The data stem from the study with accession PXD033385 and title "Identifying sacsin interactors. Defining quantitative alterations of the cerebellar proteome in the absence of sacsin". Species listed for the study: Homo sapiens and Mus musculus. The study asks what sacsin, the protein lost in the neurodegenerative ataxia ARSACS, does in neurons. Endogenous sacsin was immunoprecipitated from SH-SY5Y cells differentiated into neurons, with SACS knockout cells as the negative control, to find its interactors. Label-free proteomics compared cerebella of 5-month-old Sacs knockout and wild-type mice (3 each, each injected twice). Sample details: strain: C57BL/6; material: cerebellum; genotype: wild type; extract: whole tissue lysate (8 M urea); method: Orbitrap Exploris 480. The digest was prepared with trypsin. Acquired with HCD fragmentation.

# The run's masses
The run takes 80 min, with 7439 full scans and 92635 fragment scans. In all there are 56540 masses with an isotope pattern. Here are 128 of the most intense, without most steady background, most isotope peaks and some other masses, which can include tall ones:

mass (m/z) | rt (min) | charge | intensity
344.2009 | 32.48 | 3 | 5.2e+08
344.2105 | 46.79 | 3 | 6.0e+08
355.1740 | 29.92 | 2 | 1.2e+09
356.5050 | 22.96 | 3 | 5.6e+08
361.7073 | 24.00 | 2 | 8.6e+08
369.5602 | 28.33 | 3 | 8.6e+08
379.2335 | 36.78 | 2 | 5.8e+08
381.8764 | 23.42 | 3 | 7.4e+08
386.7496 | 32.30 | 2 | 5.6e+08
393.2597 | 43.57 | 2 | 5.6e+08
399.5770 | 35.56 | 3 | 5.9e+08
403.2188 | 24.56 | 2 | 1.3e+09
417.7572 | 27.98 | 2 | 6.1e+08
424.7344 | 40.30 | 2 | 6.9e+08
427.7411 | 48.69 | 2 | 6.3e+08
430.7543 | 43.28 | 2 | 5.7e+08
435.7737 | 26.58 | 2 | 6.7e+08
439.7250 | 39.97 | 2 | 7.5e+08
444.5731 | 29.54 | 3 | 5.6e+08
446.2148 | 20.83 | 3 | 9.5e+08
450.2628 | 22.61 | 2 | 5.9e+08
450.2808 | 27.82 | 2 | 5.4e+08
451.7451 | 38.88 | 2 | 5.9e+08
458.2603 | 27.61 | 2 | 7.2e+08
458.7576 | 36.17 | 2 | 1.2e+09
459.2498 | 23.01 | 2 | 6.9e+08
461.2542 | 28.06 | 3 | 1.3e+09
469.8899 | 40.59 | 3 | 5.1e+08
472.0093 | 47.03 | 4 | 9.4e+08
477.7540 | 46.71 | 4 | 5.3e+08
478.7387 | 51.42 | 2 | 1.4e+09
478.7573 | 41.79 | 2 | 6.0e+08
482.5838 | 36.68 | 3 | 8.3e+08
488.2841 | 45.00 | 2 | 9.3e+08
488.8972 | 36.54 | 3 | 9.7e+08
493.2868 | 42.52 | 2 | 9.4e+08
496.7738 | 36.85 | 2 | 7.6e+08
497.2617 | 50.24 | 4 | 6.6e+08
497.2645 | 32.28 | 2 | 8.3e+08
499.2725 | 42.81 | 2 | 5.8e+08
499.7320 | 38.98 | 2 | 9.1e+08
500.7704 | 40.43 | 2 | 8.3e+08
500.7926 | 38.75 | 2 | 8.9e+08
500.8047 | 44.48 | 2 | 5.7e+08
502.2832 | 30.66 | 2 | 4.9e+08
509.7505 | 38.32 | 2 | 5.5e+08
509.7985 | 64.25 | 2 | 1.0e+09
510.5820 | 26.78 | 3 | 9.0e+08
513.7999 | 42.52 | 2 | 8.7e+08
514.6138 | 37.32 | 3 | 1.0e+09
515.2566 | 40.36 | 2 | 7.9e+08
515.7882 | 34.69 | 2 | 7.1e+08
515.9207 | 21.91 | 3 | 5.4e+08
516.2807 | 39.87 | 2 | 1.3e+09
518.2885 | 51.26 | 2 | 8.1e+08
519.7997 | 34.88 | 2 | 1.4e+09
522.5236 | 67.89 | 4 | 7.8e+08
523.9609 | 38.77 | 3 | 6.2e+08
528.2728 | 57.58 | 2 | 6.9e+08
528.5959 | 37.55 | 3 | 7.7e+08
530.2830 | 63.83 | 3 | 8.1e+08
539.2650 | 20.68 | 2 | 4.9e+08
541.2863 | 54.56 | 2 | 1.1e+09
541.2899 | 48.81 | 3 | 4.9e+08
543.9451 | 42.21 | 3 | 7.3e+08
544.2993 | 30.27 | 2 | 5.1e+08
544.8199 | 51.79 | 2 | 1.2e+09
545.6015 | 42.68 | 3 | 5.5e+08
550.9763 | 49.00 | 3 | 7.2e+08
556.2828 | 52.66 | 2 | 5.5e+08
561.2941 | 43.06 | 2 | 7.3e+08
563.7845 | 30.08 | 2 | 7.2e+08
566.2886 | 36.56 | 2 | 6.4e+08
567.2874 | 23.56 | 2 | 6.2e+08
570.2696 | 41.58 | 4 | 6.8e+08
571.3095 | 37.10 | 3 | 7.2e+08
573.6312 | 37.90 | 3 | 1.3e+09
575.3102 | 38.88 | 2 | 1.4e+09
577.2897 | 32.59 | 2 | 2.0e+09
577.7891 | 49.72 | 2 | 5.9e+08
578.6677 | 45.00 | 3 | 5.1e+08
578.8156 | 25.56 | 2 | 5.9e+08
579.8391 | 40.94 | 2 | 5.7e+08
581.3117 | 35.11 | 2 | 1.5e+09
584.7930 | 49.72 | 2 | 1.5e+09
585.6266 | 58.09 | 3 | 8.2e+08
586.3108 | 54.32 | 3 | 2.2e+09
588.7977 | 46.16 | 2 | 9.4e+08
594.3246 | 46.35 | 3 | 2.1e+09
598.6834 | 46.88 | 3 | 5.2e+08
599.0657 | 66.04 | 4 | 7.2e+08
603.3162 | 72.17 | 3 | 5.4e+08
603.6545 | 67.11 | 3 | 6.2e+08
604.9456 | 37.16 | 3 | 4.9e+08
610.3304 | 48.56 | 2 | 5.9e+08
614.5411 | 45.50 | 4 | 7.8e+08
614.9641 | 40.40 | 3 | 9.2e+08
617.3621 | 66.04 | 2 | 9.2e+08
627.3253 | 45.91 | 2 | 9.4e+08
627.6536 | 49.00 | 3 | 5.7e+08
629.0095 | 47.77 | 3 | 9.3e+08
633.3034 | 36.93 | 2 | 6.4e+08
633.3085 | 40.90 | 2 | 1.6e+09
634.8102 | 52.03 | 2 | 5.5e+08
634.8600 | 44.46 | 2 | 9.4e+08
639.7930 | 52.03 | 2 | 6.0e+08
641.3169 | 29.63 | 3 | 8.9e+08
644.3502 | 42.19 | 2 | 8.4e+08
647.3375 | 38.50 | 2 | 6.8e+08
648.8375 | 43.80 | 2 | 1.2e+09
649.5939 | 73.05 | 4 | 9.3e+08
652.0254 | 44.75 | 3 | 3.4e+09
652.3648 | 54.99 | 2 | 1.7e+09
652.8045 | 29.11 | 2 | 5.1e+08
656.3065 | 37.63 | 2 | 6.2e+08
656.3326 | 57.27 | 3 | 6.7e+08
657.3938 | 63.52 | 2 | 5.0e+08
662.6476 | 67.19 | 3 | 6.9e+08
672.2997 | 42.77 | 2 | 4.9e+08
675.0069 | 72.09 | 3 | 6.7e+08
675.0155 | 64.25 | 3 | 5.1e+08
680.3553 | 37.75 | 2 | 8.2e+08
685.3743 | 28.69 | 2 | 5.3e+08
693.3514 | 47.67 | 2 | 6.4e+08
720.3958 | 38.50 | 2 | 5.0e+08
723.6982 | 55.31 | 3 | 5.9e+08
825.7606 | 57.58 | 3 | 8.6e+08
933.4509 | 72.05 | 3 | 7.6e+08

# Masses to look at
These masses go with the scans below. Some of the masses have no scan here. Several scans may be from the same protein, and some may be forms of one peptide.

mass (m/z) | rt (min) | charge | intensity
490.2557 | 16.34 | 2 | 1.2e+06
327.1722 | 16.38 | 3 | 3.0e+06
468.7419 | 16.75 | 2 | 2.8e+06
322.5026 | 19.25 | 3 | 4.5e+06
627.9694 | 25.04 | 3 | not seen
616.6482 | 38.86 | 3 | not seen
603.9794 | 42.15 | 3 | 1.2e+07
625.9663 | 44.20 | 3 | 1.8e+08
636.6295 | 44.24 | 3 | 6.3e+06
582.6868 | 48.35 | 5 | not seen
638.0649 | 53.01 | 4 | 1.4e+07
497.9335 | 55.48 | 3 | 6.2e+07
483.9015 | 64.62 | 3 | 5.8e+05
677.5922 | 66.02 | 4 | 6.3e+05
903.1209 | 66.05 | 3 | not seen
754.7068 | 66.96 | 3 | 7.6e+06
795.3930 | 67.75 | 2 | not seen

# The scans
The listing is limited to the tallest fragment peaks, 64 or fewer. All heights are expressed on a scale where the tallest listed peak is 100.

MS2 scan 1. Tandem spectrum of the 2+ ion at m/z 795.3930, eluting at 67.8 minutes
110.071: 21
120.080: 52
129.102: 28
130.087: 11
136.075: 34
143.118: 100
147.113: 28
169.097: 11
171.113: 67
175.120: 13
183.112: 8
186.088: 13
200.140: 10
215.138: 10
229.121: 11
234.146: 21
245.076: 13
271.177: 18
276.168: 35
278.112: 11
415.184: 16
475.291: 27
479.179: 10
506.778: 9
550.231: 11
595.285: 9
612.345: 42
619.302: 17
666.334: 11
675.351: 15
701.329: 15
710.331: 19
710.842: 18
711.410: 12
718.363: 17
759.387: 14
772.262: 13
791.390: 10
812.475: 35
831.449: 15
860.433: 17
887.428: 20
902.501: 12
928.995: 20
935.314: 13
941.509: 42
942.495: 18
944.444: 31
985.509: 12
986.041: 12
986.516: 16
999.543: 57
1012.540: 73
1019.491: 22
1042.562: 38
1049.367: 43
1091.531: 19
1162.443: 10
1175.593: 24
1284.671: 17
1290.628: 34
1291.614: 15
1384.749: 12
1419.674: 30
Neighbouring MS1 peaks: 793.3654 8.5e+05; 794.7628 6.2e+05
Candidate: AVEDYAETVHQLSK
Reliability: 99%
Protein: Spectrin beta chain, non-erythrocytic 1 (Sptbn1, Q62261)
Assigned peaks:
110.071: 21 (immonium H)
120.080: 52 (n/a)
129.102: 28 (y1-H2O)
130.087: 11 (y1-NH3)
136.075: 34 (immonium Y)
143.118: 100 (a2)
147.113: 28 (y1)
169.097: 11 (n/a)
171.113: 67 (b2)
175.120: 13 (n/a)
183.112: 8 (n/a)
186.088: 13 (n/a)
200.140: 10 (n/a)
215.138: 10 (n/a)
229.121: 11 (n/a)
234.146: 21 (y2)
245.076: 13 (internal-ED)
271.177: 18 (n/a)
276.168: 35 (n/a)
278.112: 11 (n/a)
415.184: 16 (b4)
475.291: 27 (y4)
479.179: 10 (internal-EDYA)
506.778: 9 (y9(2+))
550.231: 11 (n/a)
595.285: 9 (n/a)
612.345: 42 (y5)
619.302: 17 (n/a)
666.334: 11 (n/a)
675.351: 15 (n/a)
701.329: 15 (y12-H2O(2+))
710.331: 19 (y12(2+))
710.842: 18 (n/a)
711.410: 12 (y6)
718.363: 17 (n/a)
759.387: 14 (n/a)
772.262: 13 (n/a)
791.390: 10 (n/a)
812.475: 35 (y7)
831.449: 15 (n/a)
860.433: 17 (n/a)
887.428: 20 (n/a)
902.501: 12 (n/a)
928.995: 20 (n/a)
935.314: 13 (n/a)
941.509: 42 (y8)
942.495: 18 (n/a)
944.444: 31 (n/a)
985.509: 12 (n/a)
986.041: 12 (n/a)
986.516: 16 (n/a)
999.543: 57 (n/a)
1012.540: 73 (y9)
1019.491: 22 (n/a)
1042.562: 38 (n/a)
1049.367: 43 (n/a)
1091.531: 19 (n/a)
1162.443: 10 (n/a)
1175.593: 24 (y10)
1284.671: 17 (n/a)
1290.628: 34 (y11)
1291.614: 15 (n/a)
1384.749: 12 (n/a)
1419.674: 30 (y12)

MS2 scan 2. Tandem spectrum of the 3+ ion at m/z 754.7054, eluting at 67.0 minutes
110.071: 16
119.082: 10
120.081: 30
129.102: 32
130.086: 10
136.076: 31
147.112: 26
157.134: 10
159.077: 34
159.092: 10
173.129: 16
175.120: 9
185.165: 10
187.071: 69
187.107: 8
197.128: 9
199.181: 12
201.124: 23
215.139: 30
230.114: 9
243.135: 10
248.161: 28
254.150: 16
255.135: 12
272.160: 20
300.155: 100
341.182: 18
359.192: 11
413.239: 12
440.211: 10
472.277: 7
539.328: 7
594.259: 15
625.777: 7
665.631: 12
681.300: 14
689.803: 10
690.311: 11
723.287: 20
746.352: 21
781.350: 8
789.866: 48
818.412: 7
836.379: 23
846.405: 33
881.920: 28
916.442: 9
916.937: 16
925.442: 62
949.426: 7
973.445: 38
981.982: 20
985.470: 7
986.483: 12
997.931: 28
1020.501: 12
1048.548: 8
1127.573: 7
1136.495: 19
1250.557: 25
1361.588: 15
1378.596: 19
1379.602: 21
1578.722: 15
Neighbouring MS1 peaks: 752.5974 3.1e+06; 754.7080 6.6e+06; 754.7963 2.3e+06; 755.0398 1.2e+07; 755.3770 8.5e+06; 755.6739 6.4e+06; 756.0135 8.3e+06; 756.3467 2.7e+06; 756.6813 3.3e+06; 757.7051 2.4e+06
Candidate: DALLSALSIQNYHLECNETK
Reliability: 99%
Protein: Spectrin beta chain, non-erythrocytic 1 (Sptbn1, Q62261)
Assigned peaks:
110.071: 16 (immonium H)
119.082: 10 (n/a)
120.081: 30 (n/a)
129.102: 32 (y1-H2O)
130.086: 10 (y1-NH3)
136.076: 31 (immonium Y)
147.112: 26 (y1)
157.134: 10 (n/a)
159.077: 34 (a2)
159.092: 10 (n/a)
173.129: 16 (internal-LS-CO)
175.120: 9 (n/a)
185.165: 10 (n/a)
187.071: 69 (b2)
187.107: 8 (n/a)
197.128: 9 (n/a)
199.181: 12 (n/a)
201.124: 23 (internal-LS)
215.139: 30 (internal-LE-CO)
230.114: 9 (n/a)
243.135: 10 (internal-LE)
248.161: 28 (y2)
254.150: 16 (n/a)
255.135: 12 (n/a)
272.160: 20 (a3)
300.155: 100 (b3)
341.182: 18 (n/a)
359.192: 11 (y3-H2O)
413.239: 12 (b4)
440.211: 10 (n/a)
472.277: 7 (n/a)
539.328: 7 (n/a)
594.259: 15 (y5)
625.777: 7 (y10(2+))
665.631: 12 (n/a)
681.300: 14 (y11-NH3(2+))
689.803: 10 (y11(2+))
690.311: 11 (y11(2+) M+1)
723.287: 20 (y6)
746.352: 21 (y12(2+))
781.350: 8 (y13-NH3(2+))
789.866: 48 (y13(2+))
818.412: 7 (n/a)
836.379: 23 (y7)
846.405: 33 (y14(2+))
881.920: 28 (y15(2+))
916.442: 9 (y16-H2O(2+))
916.937: 16 (y16-NH3(2+))
925.442: 62 (y16(2+))
949.426: 7 (n/a)
973.445: 38 (y8)
981.982: 20 (y17(2+))
985.470: 7 (n/a)
986.483: 12 (n/a)
997.931: 28 (n/a)
1020.501: 12 (n/a)
1048.548: 8 (n/a)
1127.573: 7 (n/a)
1136.495: 19 (y9)
1250.557: 25 (y10)
1361.588: 15 (y11-NH3)
1378.596: 19 (y11)
1379.602: 21 (y11 M+1)
1578.722: 15 (y13)

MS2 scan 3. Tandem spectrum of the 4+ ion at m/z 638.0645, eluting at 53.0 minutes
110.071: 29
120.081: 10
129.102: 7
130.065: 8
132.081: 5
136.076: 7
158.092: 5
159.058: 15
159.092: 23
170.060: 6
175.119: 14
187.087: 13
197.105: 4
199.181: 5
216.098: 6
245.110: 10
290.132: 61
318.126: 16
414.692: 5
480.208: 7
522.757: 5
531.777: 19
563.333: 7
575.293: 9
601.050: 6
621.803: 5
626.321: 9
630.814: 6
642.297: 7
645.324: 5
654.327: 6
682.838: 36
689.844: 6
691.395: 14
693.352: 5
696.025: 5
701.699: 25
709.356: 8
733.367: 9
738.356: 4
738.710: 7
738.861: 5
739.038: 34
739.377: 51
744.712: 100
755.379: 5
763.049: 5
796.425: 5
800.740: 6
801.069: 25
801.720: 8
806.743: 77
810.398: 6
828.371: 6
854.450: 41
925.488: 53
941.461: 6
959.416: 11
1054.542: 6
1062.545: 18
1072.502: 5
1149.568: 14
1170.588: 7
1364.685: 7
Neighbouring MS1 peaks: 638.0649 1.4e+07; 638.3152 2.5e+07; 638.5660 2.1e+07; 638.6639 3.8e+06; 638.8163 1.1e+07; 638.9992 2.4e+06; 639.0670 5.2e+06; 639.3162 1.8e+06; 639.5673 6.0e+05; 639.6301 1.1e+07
Candidate: MWENRQNLLSQSHAYQQFLR
Reliability: 99%
Protein: Spectrin beta chain, non-erythrocytic 1 (Sptbn1, Q62261)
Assigned peaks:
110.071: 29 (immonium H)
120.081: 10 (immonium F)
129.102: 7 (n/a)
130.065: 8 (n/a)
132.081: 5 (n/a)
136.076: 7 (immonium Y)
158.092: 5 (y1-NH3)
159.058: 15 (n/a)
159.092: 23 (immonium W)
170.060: 6 (n/a)
175.119: 14 (y1)
187.087: 13 (n/a)
197.105: 4 (n/a)
199.181: 5 (n/a)
216.098: 6 (internal-SQ)
245.110: 10 (n/a)
290.132: 61 (a2)
318.126: 16 (b2)
414.692: 5 (n/a)
480.208: 7 (b7(2+))
522.757: 5 (n/a)
531.777: 19 (y8(2+))
563.333: 7 (y4)
575.293: 9 (y9(2+))
601.050: 6 (n/a)
621.803: 5 (n/a)
626.321: 9 (n/a)
630.814: 6 (y10-NH3(2+))
642.297: 7 (n/a)
645.324: 5 (n/a)
654.327: 6 (n/a)
682.838: 36 (y11(2+))
689.844: 6 (n/a)
691.395: 14 (y5)
693.352: 5 (n/a)
696.025: 5 (n/a)
701.699: 25 (y17(3+))
709.356: 8 (n/a)
733.367: 9 (n/a)
738.356: 4 (n/a)
738.710: 7 (n/a)
738.861: 5 (n/a)
739.038: 34 (n/a)
739.377: 51 (y12(2+))
744.712: 100 (y18(3+))
755.379: 5 (n/a)
763.049: 5 (n/a)
796.425: 5 (n/a)
800.740: 6 (n/a)
801.069: 25 (n/a)
801.720: 8 (n/a)
806.743: 77 (y19(3+))
810.398: 6 (n/a)
828.371: 6 (n/a)
854.450: 41 (y6)
925.488: 53 (y7)
941.461: 6 (n/a)
959.416: 11 (b7)
1054.542: 6 (n/a)
1062.545: 18 (y8)
1072.502: 5 (b8)
1149.568: 14 (y9)
1170.588: 7 (n/a)
1364.685: 7 (y11)

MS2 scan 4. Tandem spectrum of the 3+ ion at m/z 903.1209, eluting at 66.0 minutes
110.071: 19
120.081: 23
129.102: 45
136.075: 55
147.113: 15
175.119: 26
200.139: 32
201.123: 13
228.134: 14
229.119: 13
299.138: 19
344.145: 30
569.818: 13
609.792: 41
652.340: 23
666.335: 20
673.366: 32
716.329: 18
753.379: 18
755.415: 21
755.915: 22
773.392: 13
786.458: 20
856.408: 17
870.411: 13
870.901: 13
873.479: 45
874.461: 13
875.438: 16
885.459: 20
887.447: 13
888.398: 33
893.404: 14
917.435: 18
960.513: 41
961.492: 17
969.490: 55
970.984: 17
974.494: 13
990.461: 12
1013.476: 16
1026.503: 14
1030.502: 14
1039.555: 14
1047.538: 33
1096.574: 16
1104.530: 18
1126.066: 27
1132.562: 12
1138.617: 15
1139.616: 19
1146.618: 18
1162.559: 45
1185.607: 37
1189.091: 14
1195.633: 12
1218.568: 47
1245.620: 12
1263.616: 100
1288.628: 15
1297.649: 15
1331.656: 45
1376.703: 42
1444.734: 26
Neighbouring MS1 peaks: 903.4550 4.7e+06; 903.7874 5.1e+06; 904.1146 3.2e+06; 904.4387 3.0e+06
Candidate: IDDIFERSQNIITDSSSLNAEAIR
Reliability: 99%
Protein: Spectrin beta chain, non-erythrocytic 1 (Sptbn1, Q62261)
Assigned peaks:
110.071: 19 (n/a)
120.081: 23 (immonium F)
129.102: 45 (n/a)
136.075: 55 (n/a)
147.113: 15 (n/a)
175.119: 26 (y1)
200.139: 32 (internal-NI-CO)
201.123: 13 (a2)
228.134: 14 (internal-NI)
229.119: 13 (b2)
299.138: 19 (n/a)
344.145: 30 (b3)
569.818: 13 (n/a)
609.792: 41 (b10(2+))
652.340: 23 (n/a)
666.335: 20 (b11(2+))
673.366: 32 (y6)
716.329: 18 (n/a)
753.379: 18 (n/a)
755.415: 21 (n/a)
755.915: 22 (n/a)
773.392: 13 (b13(2+))
786.458: 20 (y7)
856.408: 17 (n/a)
870.411: 13 (n/a)
870.901: 13 (n/a)
873.479: 45 (y8)
874.461: 13 (n/a)
875.438: 16 (n/a)
885.459: 20 (n/a)
887.447: 13 (n/a)
888.398: 33 (n/a)
893.404: 14 (n/a)
917.435: 18 (n/a)
960.513: 41 (y9)
961.492: 17 (n/a)
969.490: 55 (n/a)
970.984: 17 (n/a)
974.494: 13 (n/a)
990.461: 12 (n/a)
1013.476: 16 (n/a)
1026.503: 14 (n/a)
1030.502: 14 (y10-NH3)
1039.555: 14 (n/a)
1047.538: 33 (y10)
1096.574: 16 (n/a)
1104.530: 18 (b9)
1126.066: 27 (y20(2+))
1132.562: 12 (n/a)
1138.617: 15 (n/a)
1139.616: 19 (n/a)
1146.618: 18 (n/a)
1162.559: 45 (y11)
1185.607: 37 (n/a)
1189.091: 14 (n/a)
1195.633: 12 (n/a)
1218.568: 47 (b10)
1245.620: 12 (y12-H2O)
1263.616: 100 (y12)
1288.628: 15 (y23-H2O(2+))
1297.649: 15 (y23(2+))
1331.656: 45 (b11)
1376.703: 42 (y13)
1444.734: 26 (b12)

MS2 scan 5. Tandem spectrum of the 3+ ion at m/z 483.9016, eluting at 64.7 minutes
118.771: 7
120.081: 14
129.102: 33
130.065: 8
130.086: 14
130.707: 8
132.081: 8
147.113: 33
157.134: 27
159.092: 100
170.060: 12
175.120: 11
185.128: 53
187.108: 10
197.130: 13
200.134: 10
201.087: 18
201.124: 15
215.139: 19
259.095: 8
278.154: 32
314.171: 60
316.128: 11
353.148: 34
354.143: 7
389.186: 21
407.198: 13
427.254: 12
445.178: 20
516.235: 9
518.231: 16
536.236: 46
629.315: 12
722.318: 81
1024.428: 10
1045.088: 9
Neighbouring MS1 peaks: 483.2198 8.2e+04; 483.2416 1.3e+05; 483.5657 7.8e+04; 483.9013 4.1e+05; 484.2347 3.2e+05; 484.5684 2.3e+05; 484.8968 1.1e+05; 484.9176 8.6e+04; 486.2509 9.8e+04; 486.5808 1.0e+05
Candidate: LAEISDVWEEMK
Reliability: 99%
Protein: Spectrin beta chain, non-erythrocytic 1 (Sptbn1, Q62261)
Assigned peaks:
118.771: 7 (n/a)
120.081: 14 (n/a)
129.102: 33 (y1-H2O)
130.065: 8 (n/a)
130.086: 14 (y1-NH3)
130.707: 8 (n/a)
132.081: 8 (n/a)
147.113: 33 (y1)
157.134: 27 (a2)
159.092: 100 (immonium W)
170.060: 12 (n/a)
175.120: 11 (n/a)
185.128: 53 (b2)
187.108: 10 (n/a)
197.130: 13 (n/a)
200.134: 10 (n/a)
201.087: 18 (internal-AE)
201.124: 15 (internal-IS)
215.139: 19 (n/a)
259.095: 8 (internal-EE)
278.154: 32 (y2)
314.171: 60 (b3)
316.128: 11 (internal-WE)
353.148: 34 (y5-NH3(2+))
354.143: 7 (n/a)
389.186: 21 (y3-H2O)
407.198: 13 (y3)
427.254: 12 (b4)
445.178: 20 (n/a)
516.235: 9 (n/a)
518.231: 16 (y4-H2O)
536.236: 46 (y4)
629.315: 12 (b6)
722.318: 81 (y5)
1024.428: 10 (n/a)
1045.088: 9 (n/a)

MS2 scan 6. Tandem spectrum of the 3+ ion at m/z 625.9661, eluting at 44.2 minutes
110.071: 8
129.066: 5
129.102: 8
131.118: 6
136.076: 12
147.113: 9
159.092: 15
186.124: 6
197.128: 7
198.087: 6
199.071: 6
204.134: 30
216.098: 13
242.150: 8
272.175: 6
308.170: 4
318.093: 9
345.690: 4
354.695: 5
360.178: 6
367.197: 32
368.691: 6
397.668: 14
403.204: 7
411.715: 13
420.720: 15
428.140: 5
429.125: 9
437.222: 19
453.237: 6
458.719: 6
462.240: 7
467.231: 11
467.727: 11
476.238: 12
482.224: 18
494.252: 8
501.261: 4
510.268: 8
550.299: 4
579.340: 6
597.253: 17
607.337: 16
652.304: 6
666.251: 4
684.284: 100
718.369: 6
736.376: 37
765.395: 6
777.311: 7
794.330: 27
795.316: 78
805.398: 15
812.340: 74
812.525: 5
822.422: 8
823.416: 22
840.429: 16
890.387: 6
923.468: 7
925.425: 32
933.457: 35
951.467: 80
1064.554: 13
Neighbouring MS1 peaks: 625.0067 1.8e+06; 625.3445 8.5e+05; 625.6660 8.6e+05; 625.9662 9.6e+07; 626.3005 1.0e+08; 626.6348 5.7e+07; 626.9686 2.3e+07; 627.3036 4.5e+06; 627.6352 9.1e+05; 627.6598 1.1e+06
Candidate: WLHGLESQIQSDDYGK
Reliability: 98%
Protein: Spectrin beta chain, non-erythrocytic 1 (Sptbn1, Q62261)
Assigned peaks:
110.071: 8 (immonium H)
129.066: 5 (n/a)
129.102: 8 (y1-H2O)
131.118: 6 (n/a)
136.076: 12 (immonium Y)
147.113: 9 (y1)
159.092: 15 (immonium W)
186.124: 6 (y2-H2O)
197.128: 7 (n/a)
198.087: 6 (internal-SQ-H2O)
199.071: 6 (n/a)
204.134: 30 (y2)
216.098: 13 (internal-SQ)
242.150: 8 (internal-QI)
272.175: 6 (a2)
308.170: 4 (internal-LHG)
318.093: 9 (internal-SDD)
345.690: 4 (n/a)
354.695: 5 (n/a)
360.178: 6 (n/a)
367.197: 32 (y3)
368.691: 6 (b6(2+))
397.668: 14 (y7-H2O(2+))
403.204: 7 (b7-H2O(2+))
411.715: 13 (n/a)
420.720: 15 (n/a)
428.140: 5 (n/a)
429.125: 9 (n/a)
437.222: 19 (n/a)
453.237: 6 (n/a)
458.719: 6 (n/a)
462.240: 7 (n/a)
467.231: 11 (b8-H2O(2+))
467.727: 11 (b8-NH3(2+))
476.238: 12 (b8(2+))
482.224: 18 (y4)
494.252: 8 (b4)
501.261: 4 (n/a)
510.268: 8 (n/a)
550.299: 4 (n/a)
579.340: 6 (a5)
597.253: 17 (y5)
607.337: 16 (b5)
652.304: 6 (n/a)
666.251: 4 (n/a)
684.284: 100 (y6)
718.369: 6 (b6-H2O)
736.376: 37 (b6)
765.395: 6 (n/a)
777.311: 7 (n/a)
794.330: 27 (y7-H2O)
795.316: 78 (y7-NH3)
805.398: 15 (b7-H2O)
812.340: 74 (y7)
812.525: 5 (n/a)
822.422: 8 (n/a)
823.416: 22 (b7)
840.429: 16 (n/a)
890.387: 6 (n/a)
923.468: 7 (a8)
925.425: 32 (y8)
933.457: 35 (b8-H2O)
951.467: 80 (b8)
1064.554: 13 (b9)

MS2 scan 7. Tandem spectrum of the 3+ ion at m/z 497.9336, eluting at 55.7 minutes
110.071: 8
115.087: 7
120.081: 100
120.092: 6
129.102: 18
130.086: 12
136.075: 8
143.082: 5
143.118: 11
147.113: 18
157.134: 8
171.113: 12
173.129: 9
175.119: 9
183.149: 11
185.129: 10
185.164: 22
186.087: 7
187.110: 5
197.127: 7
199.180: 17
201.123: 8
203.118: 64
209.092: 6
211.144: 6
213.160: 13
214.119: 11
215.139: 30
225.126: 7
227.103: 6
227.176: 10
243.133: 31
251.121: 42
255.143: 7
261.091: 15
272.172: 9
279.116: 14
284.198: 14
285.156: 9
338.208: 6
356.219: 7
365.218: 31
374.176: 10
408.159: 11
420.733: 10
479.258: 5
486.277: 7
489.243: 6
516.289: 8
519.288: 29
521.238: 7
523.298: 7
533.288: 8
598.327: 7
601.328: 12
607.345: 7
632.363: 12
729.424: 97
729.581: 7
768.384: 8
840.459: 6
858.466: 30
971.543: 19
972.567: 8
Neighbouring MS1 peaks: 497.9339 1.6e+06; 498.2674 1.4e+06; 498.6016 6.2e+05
Candidate: FMELLEPLSERK
Reliability: 99%
Protein: Spectrin beta chain, non-erythrocytic 1 (Sptbn1, Q62261)
Assigned peaks:
110.071: 8 (n/a)
115.087: 7 (n/a)
120.081: 100 (immonium F)
120.092: 6 (n/a)
129.102: 18 (y1-H2O)
130.086: 12 (y1-NH3)
136.075: 8 (n/a)
143.082: 5 (n/a)
143.118: 11 (n/a)
147.113: 18 (y1)
157.134: 8 (n/a)
171.113: 12 (n/a)
173.129: 9 (internal-LS-CO)
175.119: 9 (n/a)
183.149: 11 (internal-PL-CO)
185.129: 10 (n/a)
185.164: 22 (n/a)
186.087: 7 (n/a)
187.110: 5 (n/a)
197.127: 7 (n/a)
199.180: 17 (internal-LL-CO)
201.123: 8 (internal-LS)
203.118: 64 (n/a)
209.092: 6 (internal-EP-H2O)
211.144: 6 (internal-PL)
213.160: 13 (n/a)
214.119: 11 (n/a)
215.139: 30 (internal-EL-CO)
225.126: 7 (n/a)
227.103: 6 (internal-EP)
227.176: 10 (internal-LL)
243.133: 31 (internal-EL)
251.121: 42 (a2)
255.143: 7 (n/a)
261.091: 15 (internal-ME)
272.172: 9 (n/a)
279.116: 14 (b2)
284.198: 14 (n/a)
285.156: 9 (n/a)
338.208: 6 (internal-ELL-H2O)
356.219: 7 (internal-ELL)
365.218: 31 (y6(2+))
374.176: 10 (internal-MEL)
408.159: 11 (b3)
420.733: 10 (y7-H2O(2+))
479.258: 5 (n/a)
486.277: 7 (y8(2+))
489.243: 6 (n/a)
516.289: 8 (n/a)
519.288: 29 (y4)
521.238: 7 (b4)
523.298: 7 (n/a)
533.288: 8 (n/a)
598.327: 7 (y10-H2O(2+))
601.328: 12 (n/a)
607.345: 7 (y10(2+))
632.363: 12 (y5)
729.424: 97 (y6)
729.581: 7 (n/a)
768.384: 8 (n/a)
840.459: 6 (y7-H2O)
858.466: 30 (y7)
971.543: 19 (y8)
972.567: 8 (n/a)

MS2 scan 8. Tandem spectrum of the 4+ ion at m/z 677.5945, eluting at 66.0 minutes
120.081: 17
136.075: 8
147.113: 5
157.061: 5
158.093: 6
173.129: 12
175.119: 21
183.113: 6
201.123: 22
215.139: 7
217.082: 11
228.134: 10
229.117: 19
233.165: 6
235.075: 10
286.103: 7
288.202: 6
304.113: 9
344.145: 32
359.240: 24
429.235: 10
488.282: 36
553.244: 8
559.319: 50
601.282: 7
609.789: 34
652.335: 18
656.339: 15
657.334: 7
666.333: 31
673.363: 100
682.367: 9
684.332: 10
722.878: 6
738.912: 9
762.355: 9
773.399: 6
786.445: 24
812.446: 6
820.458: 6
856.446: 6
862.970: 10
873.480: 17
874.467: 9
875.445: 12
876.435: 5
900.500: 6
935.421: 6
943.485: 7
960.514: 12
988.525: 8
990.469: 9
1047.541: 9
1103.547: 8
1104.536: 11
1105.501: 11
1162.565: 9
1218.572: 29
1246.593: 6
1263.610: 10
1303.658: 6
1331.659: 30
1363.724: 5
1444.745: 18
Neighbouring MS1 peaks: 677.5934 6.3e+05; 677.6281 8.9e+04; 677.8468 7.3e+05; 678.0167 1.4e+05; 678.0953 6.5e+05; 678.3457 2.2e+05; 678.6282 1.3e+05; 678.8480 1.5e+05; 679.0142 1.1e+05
The same neutral mass as scan 4, in a different charge state and at about the same time. Recurring here: that scan's y1, y6, y7, y8, y9, y10, y11 and y12.
Candidate: IDDIFERSQNIITDSSSLNAEAIR
Reliability: 99%
Protein: Spectrin beta chain, non-erythrocytic 1 (Sptbn1, Q62261)
Assigned peaks:
120.081: 17 (immonium F)
136.075: 8 (n/a)
147.113: 5 (n/a)
157.061: 5 (n/a)
158.093: 6 (y1-NH3)
173.129: 12 (n/a)
175.119: 21 (y1)
183.113: 6 (n/a)
201.123: 22 (a2)
215.139: 7 (internal-IT)
217.082: 11 (internal-TD)
228.134: 10 (internal-NI)
229.117: 19 (b2)
233.165: 6 (n/a)
235.075: 10 (n/a)
286.103: 7 (internal-TDS-H2O)
288.202: 6 (y2)
304.113: 9 (internal-TDS)
344.145: 32 (b3)
359.240: 24 (y3)
429.235: 10 (n/a)
488.282: 36 (y4)
553.244: 8 (n/a)
559.319: 50 (y5)
601.282: 7 (b10-NH3(2+))
609.789: 34 (b10(2+))
652.335: 18 (n/a)
656.339: 15 (y6-NH3)
657.334: 7 (n/a)
666.333: 31 (b11(2+))
673.363: 100 (y6)
682.367: 9 (n/a)
684.332: 10 (n/a)
722.878: 6 (b12(2+))
738.912: 9 (n/a)
762.355: 9 (n/a)
773.399: 6 (b13(2+))
786.445: 24 (y7)
812.446: 6 (n/a)
820.458: 6 (n/a)
856.446: 6 (y8-NH3)
862.970: 10 (n/a)
873.480: 17 (y8)
874.467: 9 (n/a)
875.445: 12 (n/a)
876.435: 5 (n/a)
900.500: 6 (n/a)
935.421: 6 (n/a)
943.485: 7 (y9-NH3)
960.514: 12 (y9)
988.525: 8 (n/a)
990.469: 9 (n/a)
1047.541: 9 (y10)
1103.547: 8 (n/a)
1104.536: 11 (b9)
1105.501: 11 (n/a)
1162.565: 9 (y11)
1218.572: 29 (b10)
1246.593: 6 (y12-NH3)
1263.610: 10 (y12)
1303.658: 6 (a11)
1331.659: 30 (b11)
1363.724: 5 (n/a)
1444.745: 18 (b12)

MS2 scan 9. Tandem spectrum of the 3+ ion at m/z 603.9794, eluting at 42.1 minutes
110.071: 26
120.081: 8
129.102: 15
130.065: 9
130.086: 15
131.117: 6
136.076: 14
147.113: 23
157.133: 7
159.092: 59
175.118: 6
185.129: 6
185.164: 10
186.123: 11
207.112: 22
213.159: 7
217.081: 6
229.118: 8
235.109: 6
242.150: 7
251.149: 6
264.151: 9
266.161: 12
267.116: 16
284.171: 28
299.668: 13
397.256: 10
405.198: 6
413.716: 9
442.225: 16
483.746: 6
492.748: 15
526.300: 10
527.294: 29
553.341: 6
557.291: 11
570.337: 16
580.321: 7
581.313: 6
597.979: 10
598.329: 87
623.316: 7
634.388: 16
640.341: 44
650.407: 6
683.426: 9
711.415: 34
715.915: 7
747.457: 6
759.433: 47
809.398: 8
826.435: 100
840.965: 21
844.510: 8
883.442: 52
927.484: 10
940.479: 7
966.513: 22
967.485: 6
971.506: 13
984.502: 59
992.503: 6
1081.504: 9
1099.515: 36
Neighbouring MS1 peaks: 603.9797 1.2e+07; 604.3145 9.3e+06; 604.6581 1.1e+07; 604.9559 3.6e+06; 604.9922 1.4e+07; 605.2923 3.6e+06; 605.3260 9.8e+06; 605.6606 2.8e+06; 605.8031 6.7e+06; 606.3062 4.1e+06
Candidate: QRLQ[Deamidated]ALDTGWNELHK
Reliability: 50%
Next best: Q[Deamidated]RLQALDTGWNELHK (confidence 50%)
Too few site-determining ions to place the modification firmly.
Protein: Spectrin beta chain, non-erythrocytic 1 (Sptbn1, Q62261)
Assigned peaks (first sequence):
110.071: 26 (immonium H)
120.081: 8 (n/a)
129.102: 15 (y1-H2O)
130.065: 9 (n/a)
130.086: 15 (y1-NH3)
131.117: 6 (n/a)
136.076: 14 (n/a)
147.113: 23 (y1)
157.133: 7 (internal-AL-CO)
159.092: 59 (immonium W)
175.118: 6 (n/a)
185.129: 6 (internal-AL)
185.164: 10 (n/a)
186.123: 11 (n/a)
207.112: 22 (n/a)
213.159: 7 (n/a)
217.081: 6 (internal-DT)
229.118: 8 (internal-LD)
235.109: 6 (n/a)
242.150: 7 (n/a)
251.149: 6 (internal-LH)
264.151: 9 (b4(2+))
266.161: 12 (y2-H2O)
267.116: 16 (n/a)
284.171: 28 (y2)
299.668: 13 (b5(2+))
397.256: 10 (y3)
405.198: 6 (y6-NH3(2+))
413.716: 9 (y6(2+))
442.225: 16 (y7(2+))
483.746: 6 (n/a)
492.748: 15 (y8(2+))
526.300: 10 (y4)
527.294: 29 (b4)
553.341: 6 (n/a)
557.291: 11 (n/a)
570.337: 16 (a5)
580.321: 7 (b5-H2O)
581.313: 6 (n/a)
597.979: 10 (precursor-H2O(3+))
598.329: 87 (b5)
623.316: 7 (y5-NH3)
634.388: 16 (n/a)
640.341: 44 (y5)
650.407: 6 (n/a)
683.426: 9 (n/a)
711.415: 34 (b6)
715.915: 7 (n/a)
747.457: 6 (n/a)
759.433: 47 (n/a)
809.398: 8 (y6-NH3)
826.435: 100 (b7)
840.965: 21 (n/a)
844.510: 8 (n/a)
883.442: 52 (y7)
927.484: 10 (b8)
940.479: 7 (n/a)
966.513: 22 (n/a)
967.485: 6 (b9-NH3)
971.506: 13 (n/a)
984.502: 59 (b9)
992.503: 6 (n/a)
1081.504: 9 (y9-H2O)
1099.515: 36 (y9)

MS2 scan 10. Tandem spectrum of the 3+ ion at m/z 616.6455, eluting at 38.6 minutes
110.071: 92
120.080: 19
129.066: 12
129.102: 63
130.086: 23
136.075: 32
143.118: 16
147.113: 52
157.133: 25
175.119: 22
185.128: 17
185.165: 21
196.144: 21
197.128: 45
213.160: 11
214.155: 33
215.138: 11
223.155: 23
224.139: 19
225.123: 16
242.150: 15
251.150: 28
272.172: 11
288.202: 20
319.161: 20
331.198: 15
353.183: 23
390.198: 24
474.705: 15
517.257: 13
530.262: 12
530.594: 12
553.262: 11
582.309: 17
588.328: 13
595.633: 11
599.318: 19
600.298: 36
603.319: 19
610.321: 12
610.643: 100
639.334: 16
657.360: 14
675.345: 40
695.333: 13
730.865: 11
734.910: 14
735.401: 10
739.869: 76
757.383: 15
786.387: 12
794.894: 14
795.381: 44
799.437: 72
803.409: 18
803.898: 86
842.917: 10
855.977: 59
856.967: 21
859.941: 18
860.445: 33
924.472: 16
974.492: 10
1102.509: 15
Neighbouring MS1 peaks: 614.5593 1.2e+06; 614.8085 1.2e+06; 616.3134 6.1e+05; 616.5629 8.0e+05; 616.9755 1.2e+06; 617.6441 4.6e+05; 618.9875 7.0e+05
Candidate: QLQEDAARLQAAYAGDK
Reliability: 99%
Protein: Spectrin beta chain, non-erythrocytic 1 (Sptbn1, Q62261)
Assigned peaks:
110.071: 92 (n/a)
120.080: 19 (n/a)
129.066: 12 (internal-AG)
129.102: 63 (y1-H2O)
130.086: 23 (y1-NH3)
136.075: 32 (immonium Y)
143.118: 16 (n/a)
147.113: 52 (y1)
157.133: 25 (n/a)
175.119: 22 (n/a)
185.128: 17 (n/a)
185.165: 21 (n/a)
196.144: 21 (n/a)
197.128: 45 (n/a)
213.160: 11 (n/a)
214.155: 33 (a2)
215.138: 11 (n/a)
223.155: 23 (n/a)
224.139: 19 (b2-H2O)
225.123: 16 (b2-NH3)
242.150: 15 (b2)
251.150: 28 (n/a)
272.172: 11 (n/a)
288.202: 20 (n/a)
319.161: 20 (y3)
331.198: 15 (n/a)
353.183: 23 (b3-NH3)
390.198: 24 (y4)
474.705: 15 (n/a)
517.257: 13 (n/a)
530.262: 12 (n/a)
530.594: 12 (n/a)
553.262: 11 (y5)
582.309: 17 (y11(2+))
588.328: 13 (n/a)
595.633: 11 (n/a)
599.318: 19 (n/a)
600.298: 36 (n/a)
603.319: 19 (n/a)
610.321: 12 (n/a)
610.643: 100 (precursor-H2O(3+))
639.334: 16 (b12-H2O(2+))
657.360: 14 (n/a)
675.345: 40 (y13(2+))
695.333: 13 (y7)
730.865: 11 (y14-H2O(2+))
734.910: 14 (n/a)
735.401: 10 (n/a)
739.869: 76 (y14(2+))
757.383: 15 (n/a)
786.387: 12 (n/a)
794.894: 14 (y15-H2O(2+))
795.381: 44 (y15-NH3(2+))
799.437: 72 (n/a)
803.409: 18 (n/a)
803.898: 86 (y15(2+))
842.917: 10 (n/a)
855.977: 59 (n/a)
856.967: 21 (n/a)
859.941: 18 (n/a)
860.445: 33 (y16(2+))
924.472: 16 (precursor(2+))
974.492: 10 (n/a)
1102.509: 15 (n/a)

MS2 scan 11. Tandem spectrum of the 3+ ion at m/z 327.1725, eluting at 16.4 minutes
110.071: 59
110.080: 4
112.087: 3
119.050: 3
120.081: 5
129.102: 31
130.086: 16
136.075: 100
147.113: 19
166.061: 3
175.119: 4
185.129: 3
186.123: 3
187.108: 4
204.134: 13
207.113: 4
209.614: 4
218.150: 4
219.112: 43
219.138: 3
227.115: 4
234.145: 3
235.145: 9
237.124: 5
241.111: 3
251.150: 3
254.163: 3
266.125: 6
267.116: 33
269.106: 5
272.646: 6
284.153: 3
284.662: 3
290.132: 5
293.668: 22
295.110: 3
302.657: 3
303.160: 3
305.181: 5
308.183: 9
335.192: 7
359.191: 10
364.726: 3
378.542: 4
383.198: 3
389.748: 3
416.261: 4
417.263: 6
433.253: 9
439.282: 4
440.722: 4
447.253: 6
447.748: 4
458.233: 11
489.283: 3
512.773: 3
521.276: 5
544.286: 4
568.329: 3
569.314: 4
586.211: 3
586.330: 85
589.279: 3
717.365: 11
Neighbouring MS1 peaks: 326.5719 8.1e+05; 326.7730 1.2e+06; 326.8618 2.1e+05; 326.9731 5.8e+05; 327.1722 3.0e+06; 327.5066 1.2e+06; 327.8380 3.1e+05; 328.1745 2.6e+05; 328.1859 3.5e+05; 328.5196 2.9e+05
Candidate: VYMPREGK
Reliability: 99%
Protein: Spectrin beta chain, non-erythrocytic 1 (Sptbn1, Q62261)
Assigned peaks:
110.071: 59 (n/a)
110.080: 4 (n/a)
112.087: 3 (immonium R-NH3)
119.050: 3 (n/a)
120.081: 5 (n/a)
129.102: 31 (y1-H2O)
130.086: 16 (y1-NH3)
136.075: 100 (immonium Y)
147.113: 19 (y1)
166.061: 3 (n/a)
175.119: 4 (n/a)
185.129: 3 (n/a)
186.123: 3 (y2-H2O)
187.108: 4 (y2-NH3)
204.134: 13 (y2)
207.113: 4 (n/a)
209.614: 4 (n/a)
218.150: 4 (n/a)
219.112: 43 (n/a)
219.138: 3 (n/a)
227.115: 4 (n/a)
234.145: 3 (n/a)
235.145: 9 (a2)
237.124: 5 (n/a)
241.111: 3 (n/a)
251.150: 3 (n/a)
254.163: 3 (internal-PR)
266.125: 6 (n/a)
267.116: 33 (internal-YM-CO)
269.106: 5 (n/a)
272.646: 6 (n/a)
284.153: 3 (n/a)
284.662: 3 (y5-H2O(2+))
290.132: 5 (n/a)
293.668: 22 (y5(2+))
295.110: 3 (internal-YM)
302.657: 3 (n/a)
303.160: 3 (n/a)
305.181: 5 (n/a)
308.183: 9 (n/a)
335.192: 7 (n/a)
359.191: 10 (y6(2+))
364.726: 3 (n/a)
378.542: 4 (n/a)
383.198: 3 (n/a)
389.748: 3 (n/a)
416.261: 4 (n/a)
417.263: 6 (n/a)
433.253: 9 (n/a)
439.282: 4 (n/a)
440.722: 4 (y7(2+))
447.253: 6 (n/a)
447.748: 4 (n/a)
458.233: 11 (n/a)
489.283: 3 (y4)
512.773: 3 (n/a)
521.276: 5 (n/a)
544.286: 4 (n/a)
568.329: 3 (y5-H2O)
569.314: 4 (n/a)
586.211: 3 (n/a)
586.330: 85 (y5)
589.279: 3 (n/a)
717.365: 11 (y6)

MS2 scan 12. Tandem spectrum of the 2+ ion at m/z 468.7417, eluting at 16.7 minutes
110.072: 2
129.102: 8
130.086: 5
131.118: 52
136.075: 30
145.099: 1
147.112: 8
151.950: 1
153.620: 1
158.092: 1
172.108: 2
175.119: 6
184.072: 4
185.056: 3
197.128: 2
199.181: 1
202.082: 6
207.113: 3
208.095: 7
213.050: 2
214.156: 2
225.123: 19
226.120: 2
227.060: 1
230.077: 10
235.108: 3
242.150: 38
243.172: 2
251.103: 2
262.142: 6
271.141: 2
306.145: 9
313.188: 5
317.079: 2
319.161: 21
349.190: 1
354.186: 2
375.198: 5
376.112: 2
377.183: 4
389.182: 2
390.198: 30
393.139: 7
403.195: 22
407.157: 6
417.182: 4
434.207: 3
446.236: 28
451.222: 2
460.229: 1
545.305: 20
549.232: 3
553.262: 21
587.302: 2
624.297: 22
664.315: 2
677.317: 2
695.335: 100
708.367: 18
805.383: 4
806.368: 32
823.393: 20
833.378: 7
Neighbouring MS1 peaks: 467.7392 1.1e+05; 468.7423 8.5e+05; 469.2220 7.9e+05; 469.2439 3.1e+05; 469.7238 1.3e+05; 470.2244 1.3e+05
Relative to scan 10, the neutral mass is about 911.45 Da lighter. Recurring here: scan 10's y1, y3, y4, y5 and y7.
Candidate: LQAAYAGDK
Reliability: 99%
Protein: Spectrin beta chain, non-erythrocytic 1 (Sptbn1, Q62261)
Assigned peaks:
110.072: 2 (n/a)
129.102: 8 (y1-H2O)
130.086: 5 (y1-NH3)
131.118: 52 (n/a)
136.075: 30 (immonium Y)
145.099: 1 (n/a)
147.112: 8 (y1)
151.950: 1 (n/a)
153.620: 1 (n/a)
158.092: 1 (n/a)
172.108: 2 (n/a)
175.119: 6 (n/a)
184.072: 4 (n/a)
185.056: 3 (n/a)
197.128: 2 (n/a)
199.181: 1 (n/a)
202.082: 6 (n/a)
207.113: 3 (internal-AY-CO)
208.095: 7 (n/a)
213.050: 2 (n/a)
214.156: 2 (a2)
225.123: 19 (b2-NH3)
226.120: 2 (n/a)
227.060: 1 (n/a)
230.077: 10 (n/a)
235.108: 3 (internal-AY)
242.150: 38 (b2)
243.172: 2 (n/a)
251.103: 2 (n/a)
262.142: 6 (y2)
271.141: 2 (internal-QAA)
306.145: 9 (internal-AAY)
313.188: 5 (b3)
317.079: 2 (n/a)
319.161: 21 (y3)
349.190: 1 (n/a)
354.186: 2 (n/a)
375.198: 5 (n/a)
376.112: 2 (n/a)
377.183: 4 (internal-AAYA)
389.182: 2 (n/a)
390.198: 30 (y4)
393.139: 7 (n/a)
403.195: 22 (y8-H2O(2+))
407.157: 6 (internal-YAGD)
417.182: 4 (n/a)
434.207: 3 (n/a)
446.236: 28 (n/a)
451.222: 2 (n/a)
460.229: 1 (precursor-NH3(2+))
545.305: 20 (n/a)
549.232: 3 (n/a)
553.262: 21 (y5)
587.302: 2 (n/a)
624.297: 22 (y6)
664.315: 2 (n/a)
677.317: 2 (n/a)
695.335: 100 (y7)
708.367: 18 (n/a)
805.383: 4 (y8-H2O)
806.368: 32 (y8-NH3)
823.393: 20 (y8)
833.378: 7 (n/a)
Probable co-eluting peptide: NDYVAAER [z=2] - y1 175.119, b2 230.077, y3 375.198, b3 393.139, y4 446.236, y5 545.305, y6 708.367

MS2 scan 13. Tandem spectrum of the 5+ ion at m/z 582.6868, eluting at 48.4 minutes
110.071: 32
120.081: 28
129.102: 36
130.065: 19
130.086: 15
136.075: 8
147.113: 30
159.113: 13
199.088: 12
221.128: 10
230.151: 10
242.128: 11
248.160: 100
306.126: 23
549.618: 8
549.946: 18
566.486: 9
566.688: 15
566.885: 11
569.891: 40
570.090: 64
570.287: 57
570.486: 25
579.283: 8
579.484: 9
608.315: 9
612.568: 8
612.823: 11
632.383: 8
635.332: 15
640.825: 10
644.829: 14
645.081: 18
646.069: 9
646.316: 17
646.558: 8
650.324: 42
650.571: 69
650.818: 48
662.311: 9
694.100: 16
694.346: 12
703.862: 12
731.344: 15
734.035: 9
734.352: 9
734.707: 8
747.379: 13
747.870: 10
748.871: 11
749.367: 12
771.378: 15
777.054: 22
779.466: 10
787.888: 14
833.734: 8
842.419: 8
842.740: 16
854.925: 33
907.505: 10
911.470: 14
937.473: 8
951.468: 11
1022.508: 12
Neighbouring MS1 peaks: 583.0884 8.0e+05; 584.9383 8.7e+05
Candidate: M[Oxidation]WENRQNLLSQSHAYQQFLRDTK
Reliability: 90%
Protein: Spectrin beta chain, non-erythrocytic 1 (Sptbn1, Q62261)
Assigned peaks:
110.071: 32 (immonium H)
120.081: 28 (immonium F)
129.102: 36 (y1-H2O)
130.065: 19 (n/a)
130.086: 15 (y1-NH3)
136.075: 8 (immonium Y)
147.113: 30 (y1)
159.113: 13 (n/a)
199.088: 12 (n/a)
221.128: 10 (n/a)
230.151: 10 (y2-H2O)
242.128: 11 (n/a)
248.160: 100 (y2)
306.126: 23 (a2)
549.618: 8 (n/a)
549.946: 18 (n/a)
566.486: 9 (n/a)
566.688: 15 (n/a)
566.885: 11 (n/a)
569.891: 40 (precursor-CH4SO(5+))
570.090: 64 (precursor-CH4SO(5+) M+1)
570.287: 57 (y14(3+))
570.486: 25 (n/a)
579.283: 8 (precursor-NH3(5+))
579.484: 9 (precursor-NH3(5+) M+1)
608.315: 9 (n/a)
612.568: 8 (n/a)
612.823: 11 (n/a)
632.383: 8 (y5)
635.332: 15 (y10(2+))
640.825: 10 (n/a)
644.829: 14 (n/a)
645.081: 18 (n/a)
646.069: 9 (n/a)
646.316: 17 (n/a)
646.558: 8 (n/a)
650.324: 42 (n/a)
650.571: 69 (n/a)
650.818: 48 (n/a)
662.311: 9 (n/a)
694.100: 16 (n/a)
694.346: 12 (n/a)
703.862: 12 (y11(2+))
731.344: 15 (n/a)
734.035: 9 (n/a)
734.352: 9 (n/a)
734.707: 8 (n/a)
747.379: 13 (y12(2+))
747.870: 10 (n/a)
748.871: 11 (n/a)
749.367: 12 (n/a)
771.378: 15 (n/a)
777.054: 22 (n/a)
779.466: 10 (n/a)
787.888: 14 (n/a)
833.734: 8 (n/a)
842.419: 8 (n/a)
842.740: 16 (n/a)
854.925: 33 (y14(2+))
907.505: 10 (y7)
911.470: 14 (y15(2+))
937.473: 8 (n/a)
951.468: 11 (n/a)
1022.508: 12 (n/a)

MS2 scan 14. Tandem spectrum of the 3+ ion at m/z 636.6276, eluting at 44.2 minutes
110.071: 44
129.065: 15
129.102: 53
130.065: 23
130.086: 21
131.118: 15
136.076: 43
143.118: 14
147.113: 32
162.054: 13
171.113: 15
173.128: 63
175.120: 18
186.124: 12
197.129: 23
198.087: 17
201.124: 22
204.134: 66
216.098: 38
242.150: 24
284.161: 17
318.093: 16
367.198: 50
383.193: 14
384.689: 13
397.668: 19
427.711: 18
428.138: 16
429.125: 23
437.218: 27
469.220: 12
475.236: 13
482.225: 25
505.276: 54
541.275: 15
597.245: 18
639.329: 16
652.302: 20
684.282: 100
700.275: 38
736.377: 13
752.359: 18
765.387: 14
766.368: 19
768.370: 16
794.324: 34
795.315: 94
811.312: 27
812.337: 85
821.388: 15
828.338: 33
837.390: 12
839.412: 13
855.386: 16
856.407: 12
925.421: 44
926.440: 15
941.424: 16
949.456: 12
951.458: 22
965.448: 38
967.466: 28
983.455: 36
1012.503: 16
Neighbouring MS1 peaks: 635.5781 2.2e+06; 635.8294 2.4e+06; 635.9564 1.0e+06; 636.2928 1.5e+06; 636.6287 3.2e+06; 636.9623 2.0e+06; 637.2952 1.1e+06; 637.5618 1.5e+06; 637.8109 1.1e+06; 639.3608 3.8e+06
Against scan 6, this peptide measures about 31.98 Da heavier. Recurring here: that scan's y1, y2, y3, y4, y5, y6, y7 and y8. Shifted by that mass, divided by the ion's charge: scan 6's b5 to 639.329, b6 to 768.370, b6(2+) to 384.689, b7 to 855.386, b8 to 983.455.
Candidate: W[Dioxidation]LHGLESQIQSDDYGK
Reliability: 85%
Protein: Spectrin beta chain, non-erythrocytic 1 (Sptbn1, Q62261)
Assigned peaks:
110.071: 44 (immonium H)
129.065: 15 (n/a)
129.102: 53 (y1-H2O)
130.065: 23 (n/a)
130.086: 21 (y1-NH3)
131.118: 15 (n/a)
136.076: 43 (immonium Y)
143.118: 14 (internal-GL-CO)
147.113: 32 (y1)
162.054: 13 (n/a)
171.113: 15 (internal-GL)
173.128: 63 (n/a)
175.120: 18 (n/a)
186.124: 12 (y2-H2O)
197.129: 23 (n/a)
198.087: 17 (internal-SQ-H2O)
201.124: 22 (n/a)
204.134: 66 (y2)
216.098: 38 (internal-SQ)
242.150: 24 (internal-QI)
284.161: 17 (n/a)
318.093: 16 (internal-SDD)
367.198: 50 (y3)
383.193: 14 (n/a)
384.689: 13 (b6(2+))
397.668: 19 (y7-H2O(2+))
427.711: 18 (n/a)
428.138: 16 (n/a)
429.125: 23 (n/a)
437.218: 27 (n/a)
469.220: 12 (b3)
475.236: 13 (n/a)
482.225: 25 (y4)
505.276: 54 (n/a)
541.275: 15 (n/a)
597.245: 18 (y5)
639.329: 16 (b5)
652.302: 20 (n/a)
684.282: 100 (y6)
700.275: 38 (n/a)
736.377: 13 (n/a)
752.359: 18 (n/a)
765.387: 14 (n/a)
766.368: 19 (n/a)
768.370: 16 (b6)
794.324: 34 (y7-H2O)
795.315: 94 (y7-NH3)
811.312: 27 (n/a)
812.337: 85 (y7)
821.388: 15 (n/a)
828.338: 33 (n/a)
837.390: 12 (b7-H2O)
839.412: 13 (n/a)
855.386: 16 (b7)
856.407: 12 (n/a)
925.421: 44 (y8)
926.440: 15 (n/a)
941.424: 16 (n/a)
949.456: 12 (n/a)
951.458: 22 (n/a)
965.448: 38 (b8-H2O)
967.466: 28 (n/a)
983.455: 36 (b8)
1012.503: 16 (n/a)

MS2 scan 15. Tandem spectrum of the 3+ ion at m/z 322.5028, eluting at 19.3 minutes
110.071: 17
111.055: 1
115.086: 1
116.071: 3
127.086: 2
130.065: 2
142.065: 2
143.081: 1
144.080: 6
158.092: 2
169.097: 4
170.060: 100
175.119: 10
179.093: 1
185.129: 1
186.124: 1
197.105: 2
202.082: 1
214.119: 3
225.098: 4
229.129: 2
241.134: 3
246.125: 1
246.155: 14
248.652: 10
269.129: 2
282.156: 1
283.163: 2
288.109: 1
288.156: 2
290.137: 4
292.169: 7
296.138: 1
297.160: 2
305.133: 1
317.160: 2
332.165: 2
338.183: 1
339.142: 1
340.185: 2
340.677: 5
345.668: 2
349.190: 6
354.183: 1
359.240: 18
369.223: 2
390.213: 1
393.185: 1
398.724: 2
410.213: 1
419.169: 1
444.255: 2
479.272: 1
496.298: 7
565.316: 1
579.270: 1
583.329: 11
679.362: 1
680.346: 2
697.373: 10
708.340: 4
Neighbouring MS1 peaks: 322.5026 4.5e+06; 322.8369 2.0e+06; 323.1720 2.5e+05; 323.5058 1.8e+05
Candidate: no reliable match

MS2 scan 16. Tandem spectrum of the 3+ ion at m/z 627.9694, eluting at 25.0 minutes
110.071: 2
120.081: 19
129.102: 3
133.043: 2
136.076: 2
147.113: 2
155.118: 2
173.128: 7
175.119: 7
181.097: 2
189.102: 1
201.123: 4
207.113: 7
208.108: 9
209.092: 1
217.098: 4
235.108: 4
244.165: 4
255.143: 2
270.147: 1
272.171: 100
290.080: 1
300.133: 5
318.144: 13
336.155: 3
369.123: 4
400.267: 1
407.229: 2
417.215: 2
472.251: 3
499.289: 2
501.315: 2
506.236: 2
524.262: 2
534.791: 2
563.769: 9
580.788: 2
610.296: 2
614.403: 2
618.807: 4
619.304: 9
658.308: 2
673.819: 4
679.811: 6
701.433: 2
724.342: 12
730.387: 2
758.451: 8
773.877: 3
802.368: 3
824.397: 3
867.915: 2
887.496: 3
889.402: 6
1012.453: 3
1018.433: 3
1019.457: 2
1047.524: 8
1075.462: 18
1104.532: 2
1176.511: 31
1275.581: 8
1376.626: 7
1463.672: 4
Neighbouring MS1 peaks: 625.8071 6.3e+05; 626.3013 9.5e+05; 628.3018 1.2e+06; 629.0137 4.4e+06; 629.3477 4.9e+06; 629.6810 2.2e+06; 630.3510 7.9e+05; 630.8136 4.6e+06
Candidate: FSTVTGESGSADTVRDPR
Reliability: 90%
Protein: Catalase (Cat, P24270)
Assigned peaks:
110.071: 2 (n/a)
120.081: 19 (immonium F)
129.102: 3 (n/a)
133.043: 2 (n/a)
136.076: 2 (n/a)
147.113: 2 (n/a)
155.118: 2 (n/a)
173.128: 7 (internal-TV-CO)
175.119: 7 (y1)
181.097: 2 (n/a)
189.102: 1 (n/a)
201.123: 4 (internal-TV)
207.113: 7 (a2)
208.108: 9 (n/a)
209.092: 1 (n/a)
217.098: 4 (b2-H2O)
235.108: 4 (b2)
244.165: 4 (n/a)
255.143: 2 (y2-NH3)
270.147: 1 (n/a)
272.171: 100 (y2)
290.080: 1 (n/a)
300.133: 5 (n/a)
318.144: 13 (b3-H2O)
336.155: 3 (b3)
369.123: 4 (n/a)
400.267: 1 (n/a)
407.229: 2 (n/a)
417.215: 2 (b4-H2O)
472.251: 3 (internal-DTVR)
499.289: 2 (n/a)
501.315: 2 (n/a)
506.236: 2 (n/a)
524.262: 2 (n/a)
534.791: 2 (n/a)
563.769: 9 (n/a)
580.788: 2 (y11(2+))
610.296: 2 (n/a)
614.403: 2 (n/a)
618.807: 4 (n/a)
619.304: 9 (n/a)
658.308: 2 (n/a)
673.819: 4 (y13(2+))
679.811: 6 (n/a)
701.433: 2 (n/a)
724.342: 12 (y14(2+))
730.387: 2 (n/a)
758.451: 8 (n/a)
773.877: 3 (y15(2+))
802.368: 3 (n/a)
824.397: 3 (y16(2+))
867.915: 2 (y17(2+))
887.496: 3 (n/a)
889.402: 6 (n/a)
1012.453: 3 (n/a)
1018.433: 3 (n/a)
1019.457: 2 (n/a)
1047.524: 8 (n/a)
1075.462: 18 (n/a)
1104.532: 2 (n/a)
1176.511: 31 (n/a)
1275.581: 8 (n/a)
1376.626: 7 (n/a)
1463.672: 4 (n/a)

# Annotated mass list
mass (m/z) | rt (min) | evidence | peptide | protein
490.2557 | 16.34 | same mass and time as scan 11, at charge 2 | VYMPREGK | Sptbn1
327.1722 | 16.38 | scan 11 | VYMPREGK | Sptbn1
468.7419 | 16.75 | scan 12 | LQAAYAGDK | Sptbn1
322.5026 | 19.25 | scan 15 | unknown | -
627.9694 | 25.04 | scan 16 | FSTVTGESGSADTVRDPR | Cat
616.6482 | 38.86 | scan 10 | QLQEDAARLQAAYAGDK | Sptbn1
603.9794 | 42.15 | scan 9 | QRLQ[Deamidated]ALDTGWNELHK (site uncertain) | Sptbn1
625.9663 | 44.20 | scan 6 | WLHGLESQIQSDDYGK | Sptbn1
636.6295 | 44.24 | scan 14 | W[Dioxidation]LHGLESQIQSDDYGK | Sptbn1
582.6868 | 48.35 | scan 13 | M[Oxidation]WENRQNLLSQSHAYQQFLRDTK | Sptbn1
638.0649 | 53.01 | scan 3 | MWENRQNLLSQSHAYQQFLR | Sptbn1
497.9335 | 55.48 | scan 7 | FMELLEPLSERK | Sptbn1
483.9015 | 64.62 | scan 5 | LAEISDVWEEMK | Sptbn1
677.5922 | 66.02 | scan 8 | IDDIFERSQNIITDSSSLNAEAIR | Sptbn1
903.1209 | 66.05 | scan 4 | IDDIFERSQNIITDSSSLNAEAIR | Sptbn1
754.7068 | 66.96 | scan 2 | DALLSALSIQNYHLECNETK | Sptbn1
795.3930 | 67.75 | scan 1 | AVEDYAETVHQLSK | Sptbn1

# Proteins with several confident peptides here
- Scans 1, 2, 3, 4, 5, 6, 7, 8, 9, 10, 11, 12, 13 and 14: 12 peptides of Spectrin beta chain, non-erythrocytic 1 (Sptbn1, Q62261). These scans cover residues 380-387, 949-968, 1037-1048, 1142-1179, 1395-1410, 1467-1478, 1541-1564, 1640-1653 and 1862-1878 of its 2363 residues.